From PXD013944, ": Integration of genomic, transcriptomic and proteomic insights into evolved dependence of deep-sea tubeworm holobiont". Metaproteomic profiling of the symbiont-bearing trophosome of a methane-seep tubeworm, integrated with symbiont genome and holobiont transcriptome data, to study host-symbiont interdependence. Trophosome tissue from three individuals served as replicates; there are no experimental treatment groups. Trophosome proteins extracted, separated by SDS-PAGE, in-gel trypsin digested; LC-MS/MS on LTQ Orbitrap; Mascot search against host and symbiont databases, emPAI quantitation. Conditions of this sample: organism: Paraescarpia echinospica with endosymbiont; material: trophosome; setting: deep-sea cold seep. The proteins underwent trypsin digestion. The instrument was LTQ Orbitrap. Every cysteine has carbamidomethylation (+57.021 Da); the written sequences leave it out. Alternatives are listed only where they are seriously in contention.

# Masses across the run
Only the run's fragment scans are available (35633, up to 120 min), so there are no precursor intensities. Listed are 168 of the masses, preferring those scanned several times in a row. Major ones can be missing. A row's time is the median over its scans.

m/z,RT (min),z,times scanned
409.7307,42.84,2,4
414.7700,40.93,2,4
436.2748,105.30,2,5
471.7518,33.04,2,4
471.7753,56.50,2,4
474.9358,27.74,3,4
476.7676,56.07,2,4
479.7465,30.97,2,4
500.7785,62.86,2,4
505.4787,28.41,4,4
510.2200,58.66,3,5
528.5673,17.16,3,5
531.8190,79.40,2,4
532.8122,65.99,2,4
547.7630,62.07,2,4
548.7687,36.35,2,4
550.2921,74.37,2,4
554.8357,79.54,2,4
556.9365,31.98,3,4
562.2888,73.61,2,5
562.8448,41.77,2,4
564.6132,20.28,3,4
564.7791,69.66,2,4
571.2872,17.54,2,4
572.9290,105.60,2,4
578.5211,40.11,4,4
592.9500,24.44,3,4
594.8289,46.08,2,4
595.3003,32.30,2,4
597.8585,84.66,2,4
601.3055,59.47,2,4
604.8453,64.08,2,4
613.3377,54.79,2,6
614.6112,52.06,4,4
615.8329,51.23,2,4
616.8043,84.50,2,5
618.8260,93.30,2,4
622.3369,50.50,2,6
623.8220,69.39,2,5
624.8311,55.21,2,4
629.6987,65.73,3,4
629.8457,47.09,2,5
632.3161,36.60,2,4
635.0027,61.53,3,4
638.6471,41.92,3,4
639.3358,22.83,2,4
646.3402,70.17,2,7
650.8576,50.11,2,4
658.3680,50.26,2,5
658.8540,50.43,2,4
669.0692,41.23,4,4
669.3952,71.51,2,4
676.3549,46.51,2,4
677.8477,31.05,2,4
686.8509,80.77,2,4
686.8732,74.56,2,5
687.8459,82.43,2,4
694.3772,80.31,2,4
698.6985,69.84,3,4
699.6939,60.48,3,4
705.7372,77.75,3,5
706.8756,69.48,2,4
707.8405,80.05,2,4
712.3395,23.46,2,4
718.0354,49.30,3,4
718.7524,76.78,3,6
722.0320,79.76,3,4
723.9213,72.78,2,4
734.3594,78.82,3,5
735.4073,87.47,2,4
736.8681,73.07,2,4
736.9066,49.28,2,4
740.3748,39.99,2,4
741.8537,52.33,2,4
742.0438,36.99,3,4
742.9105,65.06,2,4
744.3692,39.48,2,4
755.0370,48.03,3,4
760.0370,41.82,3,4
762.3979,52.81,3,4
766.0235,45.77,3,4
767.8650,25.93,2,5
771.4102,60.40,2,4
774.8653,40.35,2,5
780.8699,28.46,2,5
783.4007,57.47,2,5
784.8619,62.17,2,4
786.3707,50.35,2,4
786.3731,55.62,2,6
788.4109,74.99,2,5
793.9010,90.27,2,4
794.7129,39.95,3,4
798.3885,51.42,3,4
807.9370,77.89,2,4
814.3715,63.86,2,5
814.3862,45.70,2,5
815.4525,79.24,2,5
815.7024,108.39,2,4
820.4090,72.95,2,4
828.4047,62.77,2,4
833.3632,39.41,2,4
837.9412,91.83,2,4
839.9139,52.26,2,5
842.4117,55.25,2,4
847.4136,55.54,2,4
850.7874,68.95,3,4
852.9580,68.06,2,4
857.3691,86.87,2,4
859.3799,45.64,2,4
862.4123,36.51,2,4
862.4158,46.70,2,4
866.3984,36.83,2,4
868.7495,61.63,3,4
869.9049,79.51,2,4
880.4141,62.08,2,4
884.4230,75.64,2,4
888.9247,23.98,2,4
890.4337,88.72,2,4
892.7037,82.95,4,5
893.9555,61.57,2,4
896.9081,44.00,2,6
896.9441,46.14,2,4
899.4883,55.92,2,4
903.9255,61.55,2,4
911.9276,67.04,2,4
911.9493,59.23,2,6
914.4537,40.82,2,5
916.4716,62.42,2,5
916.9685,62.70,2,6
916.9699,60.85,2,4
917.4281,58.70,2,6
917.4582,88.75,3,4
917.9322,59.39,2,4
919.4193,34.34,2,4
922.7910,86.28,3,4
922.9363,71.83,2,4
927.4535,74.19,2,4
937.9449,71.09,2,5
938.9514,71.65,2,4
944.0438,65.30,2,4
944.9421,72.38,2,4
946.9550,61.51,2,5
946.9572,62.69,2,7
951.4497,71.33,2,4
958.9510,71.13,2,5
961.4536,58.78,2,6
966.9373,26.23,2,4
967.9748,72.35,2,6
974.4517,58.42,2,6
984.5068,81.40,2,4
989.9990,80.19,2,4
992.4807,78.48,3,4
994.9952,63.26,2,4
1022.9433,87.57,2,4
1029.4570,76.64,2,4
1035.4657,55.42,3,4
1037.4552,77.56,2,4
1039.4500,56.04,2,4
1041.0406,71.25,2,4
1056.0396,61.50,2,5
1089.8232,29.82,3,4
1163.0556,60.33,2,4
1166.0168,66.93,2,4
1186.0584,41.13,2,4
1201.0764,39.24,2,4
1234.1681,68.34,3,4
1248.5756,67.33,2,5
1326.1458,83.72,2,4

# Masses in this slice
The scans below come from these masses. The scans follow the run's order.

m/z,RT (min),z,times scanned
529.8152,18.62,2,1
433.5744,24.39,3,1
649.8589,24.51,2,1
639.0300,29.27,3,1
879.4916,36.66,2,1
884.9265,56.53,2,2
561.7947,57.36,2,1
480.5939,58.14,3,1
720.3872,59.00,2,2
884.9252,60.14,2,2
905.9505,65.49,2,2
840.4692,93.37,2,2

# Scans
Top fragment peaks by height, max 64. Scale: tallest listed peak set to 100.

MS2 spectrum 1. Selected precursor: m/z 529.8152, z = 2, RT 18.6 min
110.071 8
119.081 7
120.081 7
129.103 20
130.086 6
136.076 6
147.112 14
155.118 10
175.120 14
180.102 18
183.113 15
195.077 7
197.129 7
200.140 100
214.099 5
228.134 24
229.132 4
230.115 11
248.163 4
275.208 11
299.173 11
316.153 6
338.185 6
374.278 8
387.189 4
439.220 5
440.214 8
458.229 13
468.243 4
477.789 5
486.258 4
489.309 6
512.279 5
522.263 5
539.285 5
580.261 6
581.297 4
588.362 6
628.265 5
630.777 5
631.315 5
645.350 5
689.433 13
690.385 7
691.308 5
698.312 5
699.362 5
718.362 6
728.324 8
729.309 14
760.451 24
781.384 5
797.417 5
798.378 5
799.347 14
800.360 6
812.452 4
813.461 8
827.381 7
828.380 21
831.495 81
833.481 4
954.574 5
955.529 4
Likeliest peptide: NIAATVDVKK
Certainty: 99%
Peak labels: 129.103 -> y1-18; 130.086 -> y1-17; 147.112 -> y1; 200.140 -> a2; 228.134 -> b2; 275.208 -> y2; 299.173 -> b3; 316.153 -> int TVD; 374.278 -> y3; 387.189 -> int ATVD; 489.309 -> y4; 588.362 -> y5; 689.433 -> y6; 760.451 -> y7; 831.495 -> y8

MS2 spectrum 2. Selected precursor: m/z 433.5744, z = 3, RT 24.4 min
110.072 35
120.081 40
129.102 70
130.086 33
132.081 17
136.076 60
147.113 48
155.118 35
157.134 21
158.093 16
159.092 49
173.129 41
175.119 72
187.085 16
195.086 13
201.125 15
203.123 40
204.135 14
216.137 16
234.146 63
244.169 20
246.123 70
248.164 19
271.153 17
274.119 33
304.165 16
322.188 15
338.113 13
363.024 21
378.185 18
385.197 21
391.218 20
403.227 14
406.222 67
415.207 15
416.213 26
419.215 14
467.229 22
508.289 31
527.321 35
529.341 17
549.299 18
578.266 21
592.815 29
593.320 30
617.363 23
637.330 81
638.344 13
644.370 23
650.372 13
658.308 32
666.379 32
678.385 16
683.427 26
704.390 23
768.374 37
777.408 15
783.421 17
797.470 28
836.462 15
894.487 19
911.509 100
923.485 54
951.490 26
Likeliest peptide: ISWNNRPPVSK as its M+1 isotope
Certainty: 99%
Peak labels: 129.102 -> y1-18; 130.086 -> y1-17; 147.113 -> y1; 159.092 -> W immonium; 173.129 -> a2; 201.125 -> b2; 216.137 -> y2-18; 234.146 -> y2; 385.197 -> int NNR; 527.321 -> y5; 549.299 -> y9^2; 592.815 -> y10^2; 593.320 -> y10^2 isotope; 683.427 -> y6; 797.470 -> y7; 894.487 -> y8-17; 911.509 -> y8

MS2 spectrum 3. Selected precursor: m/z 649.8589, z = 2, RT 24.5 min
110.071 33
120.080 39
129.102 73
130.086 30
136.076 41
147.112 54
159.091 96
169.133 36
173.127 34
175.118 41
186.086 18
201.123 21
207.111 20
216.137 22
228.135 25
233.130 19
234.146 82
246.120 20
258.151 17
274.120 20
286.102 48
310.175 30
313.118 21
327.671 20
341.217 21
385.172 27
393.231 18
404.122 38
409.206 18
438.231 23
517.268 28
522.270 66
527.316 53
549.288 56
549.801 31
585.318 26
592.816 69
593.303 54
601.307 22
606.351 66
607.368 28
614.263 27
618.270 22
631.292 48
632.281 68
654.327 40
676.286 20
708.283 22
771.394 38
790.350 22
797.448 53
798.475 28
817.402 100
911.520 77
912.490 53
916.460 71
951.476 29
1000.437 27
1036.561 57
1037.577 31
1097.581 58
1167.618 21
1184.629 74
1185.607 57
Likeliest peptide: ISWNNRPPVSK as its M+1 isotope
Certainty: 99%
Peak labels: 129.102 -> y1-18; 130.086 -> y1-17; 147.112 -> y1; 159.091 -> W immonium; 173.127 -> a2; 201.123 -> b2; 216.137 -> y2-18; 234.146 -> y2; 527.316 -> y5; 549.288 -> y9^2; 592.816 -> y10^2; 771.394 -> b6; 797.448 -> y7; 911.520 -> y8; 1097.581 -> y9; 1184.629 -> y10

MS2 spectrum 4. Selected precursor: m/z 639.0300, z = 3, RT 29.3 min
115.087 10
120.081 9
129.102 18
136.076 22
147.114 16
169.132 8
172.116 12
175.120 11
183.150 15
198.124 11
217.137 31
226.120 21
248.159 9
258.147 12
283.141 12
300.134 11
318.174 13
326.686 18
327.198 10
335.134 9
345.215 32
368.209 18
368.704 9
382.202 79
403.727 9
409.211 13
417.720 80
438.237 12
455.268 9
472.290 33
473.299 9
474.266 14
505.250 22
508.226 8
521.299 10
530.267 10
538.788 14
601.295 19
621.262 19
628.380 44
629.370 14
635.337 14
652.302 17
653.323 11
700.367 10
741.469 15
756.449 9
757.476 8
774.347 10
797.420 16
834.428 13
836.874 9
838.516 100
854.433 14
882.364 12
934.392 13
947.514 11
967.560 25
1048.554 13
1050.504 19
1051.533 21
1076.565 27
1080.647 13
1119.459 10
Likeliest peptide: RVQHNQALEPIGVPVTR as its M+1 isotope
Certainty: 99%
Peak labels: 175.120 -> y1; 318.174 -> b5^2; 382.202 -> b6^2; 409.211 -> b7-17^2; 417.720 -> b7^2; 455.268 -> y4-17; 472.290 -> y4; 474.266 -> b8^2; 508.226 -> int QHNQ; 521.299 -> b4; 530.267 -> b9-17^2; 538.788 -> b9^2; 628.380 -> y6; 635.337 -> b5; 741.469 -> y7; 834.428 -> b7; 838.516 -> y8; 947.514 -> b8; 967.560 -> y9; 1076.565 -> b9; 1080.647 -> y10

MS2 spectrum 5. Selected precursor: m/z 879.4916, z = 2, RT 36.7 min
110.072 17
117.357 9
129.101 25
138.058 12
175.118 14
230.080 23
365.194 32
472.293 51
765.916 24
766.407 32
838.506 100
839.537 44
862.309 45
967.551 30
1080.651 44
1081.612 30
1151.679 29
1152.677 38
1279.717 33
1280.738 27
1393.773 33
Likeliest peptide: VQHNQALEPIGVPVTR
Certainty: 99%
Peak labels: 110.072 -> H immonium; 175.118 -> y1; 365.194 -> b3; 472.293 -> y4; 765.916 -> y14^2; 838.506 -> y8; 967.551 -> y9; 1080.651 -> y10; 1151.679 -> y11; 1152.677 -> y11 isotope; 1279.717 -> y12; 1393.773 -> y13

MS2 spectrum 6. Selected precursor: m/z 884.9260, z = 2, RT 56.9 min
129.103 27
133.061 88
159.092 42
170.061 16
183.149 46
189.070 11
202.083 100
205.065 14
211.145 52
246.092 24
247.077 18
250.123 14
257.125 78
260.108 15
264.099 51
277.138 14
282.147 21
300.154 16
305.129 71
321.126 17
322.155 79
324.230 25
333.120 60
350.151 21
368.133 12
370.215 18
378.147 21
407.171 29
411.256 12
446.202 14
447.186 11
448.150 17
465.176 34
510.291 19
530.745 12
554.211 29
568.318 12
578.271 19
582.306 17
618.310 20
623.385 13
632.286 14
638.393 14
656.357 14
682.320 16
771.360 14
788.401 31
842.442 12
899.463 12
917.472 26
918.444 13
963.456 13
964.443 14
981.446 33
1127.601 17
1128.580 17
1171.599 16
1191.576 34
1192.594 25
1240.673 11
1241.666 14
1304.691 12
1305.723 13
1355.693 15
Likeliest peptide: WYGM[Oxidation]KPTTPIISGGMN
Certainty: 99%
Peak labels: 133.061 -> y1; 159.092 -> W immonium; 202.083 -> int SGG; 246.092 -> y2-18; 247.077 -> y2-17; 264.099 -> y2; 282.147 -> int PTT-18; 300.154 -> int PTT; 321.126 -> y3; 322.155 -> a2; 324.230 -> int PII; 350.151 -> b2; 378.147 -> y4; 407.171 -> b3; 448.150 -> y5-17; 465.176 -> y5; 510.291 -> int PTTPI; 530.745 -> b9-18^2; 554.211 -> b4; 578.271 -> y6; 618.310 -> b5-64; 771.360 -> y8-17; 788.401 -> y8; 963.456 -> b8-18; 981.446 -> b8; 1191.576 -> b10; 1240.673 -> b11-64; 1241.666 -> b11-64 isotope; 1304.691 -> b11

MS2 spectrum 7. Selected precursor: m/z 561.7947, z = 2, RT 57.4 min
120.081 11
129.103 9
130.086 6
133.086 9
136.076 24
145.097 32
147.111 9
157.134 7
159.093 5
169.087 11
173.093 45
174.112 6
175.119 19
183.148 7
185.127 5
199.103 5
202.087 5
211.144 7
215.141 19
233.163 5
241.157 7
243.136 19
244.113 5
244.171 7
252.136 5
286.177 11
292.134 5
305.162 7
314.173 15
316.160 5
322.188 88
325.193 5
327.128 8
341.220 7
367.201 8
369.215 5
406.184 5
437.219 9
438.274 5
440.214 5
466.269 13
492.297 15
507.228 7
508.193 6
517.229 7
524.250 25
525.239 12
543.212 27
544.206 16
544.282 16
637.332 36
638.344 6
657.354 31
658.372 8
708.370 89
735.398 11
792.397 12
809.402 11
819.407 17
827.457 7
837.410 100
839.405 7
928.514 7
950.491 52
Likeliest peptide: TAIEALSDFR
Certainty: 99%
Peak labels: 120.081 -> F immonium; 145.097 -> a2; 157.134 -> int AI-28; 173.093 -> b2; 175.119 -> y1; 185.127 -> int AI; 215.141 -> int IE-28; 243.136 -> int IE; 286.177 -> b3; 305.162 -> y2-17; 314.173 -> int AIE; 322.188 -> y2; 437.219 -> y3; 524.250 -> y4; 637.332 -> y5; 708.370 -> y6; 819.407 -> y7-18; 837.410 -> y7; 950.491 -> y8

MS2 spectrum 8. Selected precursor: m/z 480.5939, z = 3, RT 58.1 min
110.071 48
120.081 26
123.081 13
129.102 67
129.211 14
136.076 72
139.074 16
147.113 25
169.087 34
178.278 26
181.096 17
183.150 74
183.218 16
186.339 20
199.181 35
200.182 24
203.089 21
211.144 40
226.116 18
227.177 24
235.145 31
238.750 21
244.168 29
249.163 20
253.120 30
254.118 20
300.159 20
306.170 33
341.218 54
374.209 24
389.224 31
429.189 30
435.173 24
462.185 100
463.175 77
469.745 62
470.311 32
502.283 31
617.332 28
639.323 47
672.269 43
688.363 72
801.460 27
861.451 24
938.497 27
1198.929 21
Likeliest peptide: PLYQHIADLAGNK
Certainty: 99%
Peak labels: 110.071 -> H immonium; 129.102 -> y1-18; 136.076 -> Y immonium; 147.113 -> y1; 183.150 -> a2; 211.144 -> b2; 300.159 -> y6-18^2; 374.209 -> b3; 429.189 -> int YQH; 469.745 -> b8^2; 617.332 -> y6; 639.323 -> b5; 688.363 -> y7; 801.460 -> y8; 938.497 -> y9

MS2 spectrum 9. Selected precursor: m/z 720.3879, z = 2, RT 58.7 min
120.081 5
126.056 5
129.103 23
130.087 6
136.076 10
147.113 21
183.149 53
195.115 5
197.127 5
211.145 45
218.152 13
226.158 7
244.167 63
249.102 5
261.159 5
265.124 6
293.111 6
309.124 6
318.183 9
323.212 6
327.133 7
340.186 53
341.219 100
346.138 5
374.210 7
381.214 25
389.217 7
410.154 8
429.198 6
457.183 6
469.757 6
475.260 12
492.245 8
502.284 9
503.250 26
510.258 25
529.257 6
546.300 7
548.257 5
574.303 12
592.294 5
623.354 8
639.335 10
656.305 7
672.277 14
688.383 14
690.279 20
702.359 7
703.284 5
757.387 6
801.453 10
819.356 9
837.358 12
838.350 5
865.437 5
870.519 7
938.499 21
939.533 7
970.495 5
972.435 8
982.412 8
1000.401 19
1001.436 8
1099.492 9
The same neutral mass as scan 8, in a different charge state. The peaks in common include that scan's b2, b3, b5, y1, y8 and y9.
Likeliest peptide: PLYQHIADLAGNK
Certainty: 99%
Peak labels: 129.103 -> y1-18; 130.087 -> y1-17; 136.076 -> Y immonium; 147.113 -> y1; 183.149 -> a2; 211.145 -> b2; 261.159 -> y2; 318.183 -> y3; 374.210 -> b3; 389.217 -> y4; 469.757 -> y9^2; 639.335 -> b5; 801.453 -> y8; 938.499 -> y9

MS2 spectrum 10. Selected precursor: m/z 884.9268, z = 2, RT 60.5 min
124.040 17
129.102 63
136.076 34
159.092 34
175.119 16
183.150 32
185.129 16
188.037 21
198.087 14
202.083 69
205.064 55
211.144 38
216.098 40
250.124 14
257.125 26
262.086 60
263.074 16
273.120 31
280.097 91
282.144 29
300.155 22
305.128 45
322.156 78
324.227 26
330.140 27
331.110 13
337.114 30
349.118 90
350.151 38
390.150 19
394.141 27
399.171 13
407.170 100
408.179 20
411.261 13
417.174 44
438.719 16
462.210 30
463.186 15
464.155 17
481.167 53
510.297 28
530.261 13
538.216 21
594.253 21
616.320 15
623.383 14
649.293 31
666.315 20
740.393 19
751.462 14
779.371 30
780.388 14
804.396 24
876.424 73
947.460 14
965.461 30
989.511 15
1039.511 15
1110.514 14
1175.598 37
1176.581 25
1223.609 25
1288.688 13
Likeliest peptide: WYGMKPTTPIISGGM[Oxidation]N
Certainty: 99%
Peak labels: 136.076 -> Y immonium; 159.092 -> W immonium; 183.150 -> int PI-28; 202.083 -> int SGG; 205.064 -> int GM[Oxidation]; 211.144 -> int PI; 216.098 -> y2-64; 262.086 -> y2-18; 263.074 -> y2-17; 273.120 -> y3-64; 280.097 -> y2; 282.144 -> int PTT-18; 300.155 -> int PTT; 322.156 -> a2; 324.227 -> int PII; 330.140 -> y4-64; 337.114 -> y3; 349.118 -> int SGGM[Oxidation]; 350.151 -> b2; 394.141 -> y4; 407.170 -> b3; 411.261 -> int PIIS; 417.174 -> y5-64; 481.167 -> y5; 510.297 -> int PTTPI; 530.261 -> y6-64; 538.216 -> b4; 594.253 -> y6; 616.320 -> y12^2; 623.383 -> int PTTPII; 649.293 -> b5-17; 666.315 -> b5; 740.393 -> y8-64; 804.396 -> y8; 876.424 -> parent-17^2; 947.460 -> b8-18; 965.461 -> b8; 1175.598 -> b10; 1288.688 -> b11

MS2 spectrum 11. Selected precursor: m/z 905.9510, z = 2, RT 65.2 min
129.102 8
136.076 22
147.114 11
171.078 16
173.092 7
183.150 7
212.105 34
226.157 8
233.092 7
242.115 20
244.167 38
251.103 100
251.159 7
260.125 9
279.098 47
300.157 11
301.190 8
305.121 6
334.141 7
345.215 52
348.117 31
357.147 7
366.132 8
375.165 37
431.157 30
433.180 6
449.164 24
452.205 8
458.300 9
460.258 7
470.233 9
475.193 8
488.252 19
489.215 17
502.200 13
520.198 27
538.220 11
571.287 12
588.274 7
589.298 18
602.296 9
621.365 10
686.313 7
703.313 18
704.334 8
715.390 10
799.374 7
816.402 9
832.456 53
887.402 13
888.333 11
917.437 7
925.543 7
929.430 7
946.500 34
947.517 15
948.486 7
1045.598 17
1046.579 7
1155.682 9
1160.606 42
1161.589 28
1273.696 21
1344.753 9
Likeliest peptide: DYSTAIDVNPNYITPK
Certainty: 99%
Peak labels: 129.102 -> y1-18; 136.076 -> Y immonium; 147.114 -> y1; 173.092 -> int TA; 212.105 -> int NP; 226.157 -> y2-18; 242.115 -> int STA-18; 244.167 -> y2; 251.103 -> a2; 260.125 -> int STA; 279.098 -> b2; 300.157 -> int AID; 345.215 -> y3; 348.117 -> b3-18; 366.132 -> b3; 375.165 -> int PNY; 449.164 -> b4-18; 458.300 -> y4; 488.252 -> int PNYI; 489.215 -> int NPNY; 520.198 -> b5-18; 538.220 -> b5; 589.298 -> int PNYIT; 621.365 -> y5; 832.456 -> y7; 946.500 -> y8; 1160.606 -> y10; 1273.696 -> y11

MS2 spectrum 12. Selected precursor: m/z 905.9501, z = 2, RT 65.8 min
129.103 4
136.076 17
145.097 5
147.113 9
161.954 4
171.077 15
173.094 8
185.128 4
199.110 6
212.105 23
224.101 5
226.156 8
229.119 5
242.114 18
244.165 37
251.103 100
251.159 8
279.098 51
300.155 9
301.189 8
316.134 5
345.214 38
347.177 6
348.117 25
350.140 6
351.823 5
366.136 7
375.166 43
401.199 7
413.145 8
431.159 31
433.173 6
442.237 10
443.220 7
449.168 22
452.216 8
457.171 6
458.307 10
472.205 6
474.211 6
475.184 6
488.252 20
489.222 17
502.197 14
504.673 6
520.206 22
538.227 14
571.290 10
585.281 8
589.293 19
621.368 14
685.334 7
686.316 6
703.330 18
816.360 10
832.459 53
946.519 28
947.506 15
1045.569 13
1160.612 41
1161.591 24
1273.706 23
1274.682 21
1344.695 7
The same precursor as scan 11. Shared peaks include scan 11's b2, b3, y1, y2, y3, y5, y7 and y10.
Likeliest peptide: DYSTAIDVNPNYITPK
Certainty: 99%
Peak labels: 129.103 -> y1-18; 136.076 -> Y immonium; 145.097 -> int TA-28; 147.113 -> y1; 173.094 -> int TA; 185.128 -> int AI; 199.110 -> int TP; 212.105 -> int NP; 226.156 -> y2-18; 229.119 -> int ID; 244.165 -> y2; 251.103 -> a2; 279.098 -> b2; 300.155 -> int AID; 345.214 -> y3; 348.117 -> b3-18; 366.136 -> b3; 375.166 -> int PNY; 449.168 -> b4-18; 488.252 -> int PNYI; 520.206 -> b5-18; 621.368 -> y5; 832.459 -> y7; 1045.569 -> y9; 1160.612 -> y10; 1344.695 -> y12

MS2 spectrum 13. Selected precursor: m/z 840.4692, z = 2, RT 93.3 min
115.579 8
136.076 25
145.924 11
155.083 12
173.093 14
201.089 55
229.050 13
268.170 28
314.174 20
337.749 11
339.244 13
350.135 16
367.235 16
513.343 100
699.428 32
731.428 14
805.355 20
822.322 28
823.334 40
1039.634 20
Likeliest peptide: AELYYNLLWPGLVK as its M+1 isotope
Certainty: 90%
Peak labels: 136.076 -> Y immonium; 155.083 -> int PG; 173.093 -> a2; 201.089 -> b2; 268.170 -> int PGL; 314.174 -> b3; 367.235 -> int PGLV; 513.343 -> y5; 699.428 -> y6; 1039.634 -> y9

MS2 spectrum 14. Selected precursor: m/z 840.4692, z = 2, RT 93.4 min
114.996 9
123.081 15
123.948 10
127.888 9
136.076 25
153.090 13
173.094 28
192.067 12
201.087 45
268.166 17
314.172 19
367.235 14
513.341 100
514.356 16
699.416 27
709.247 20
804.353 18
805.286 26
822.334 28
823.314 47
Likeliest peptide: AELYYNLLWPGLVK as its M+1 isotope
Certainty: 85%
Peak labels: 136.076 -> Y immonium; 173.094 -> a2; 201.087 -> b2; 268.166 -> int PGL; 314.172 -> b3; 367.235 -> int PGLV; 513.341 -> y5; 699.416 -> y6

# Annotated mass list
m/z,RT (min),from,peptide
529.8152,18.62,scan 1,NIAATVDVKK
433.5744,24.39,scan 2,ISWNNRPPVSK as its M+1 isotope
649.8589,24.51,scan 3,ISWNNRPPVSK as its M+1 isotope
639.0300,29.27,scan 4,RVQHNQALEPIGVPVTR as its M+1 isotope
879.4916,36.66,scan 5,VQHNQALEPIGVPVTR
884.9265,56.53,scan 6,WYGM[Oxidation]KPTTPIISGGMN
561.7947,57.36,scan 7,TAIEALSDFR
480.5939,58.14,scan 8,PLYQHIADLAGNK
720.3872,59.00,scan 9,PLYQHIADLAGNK
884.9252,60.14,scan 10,WYGMKPTTPIISGGM[Oxidation]N
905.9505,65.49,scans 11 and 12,DYSTAIDVNPNYITPK
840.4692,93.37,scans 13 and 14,AELYYNLLWPGLVK as its M+1 isotope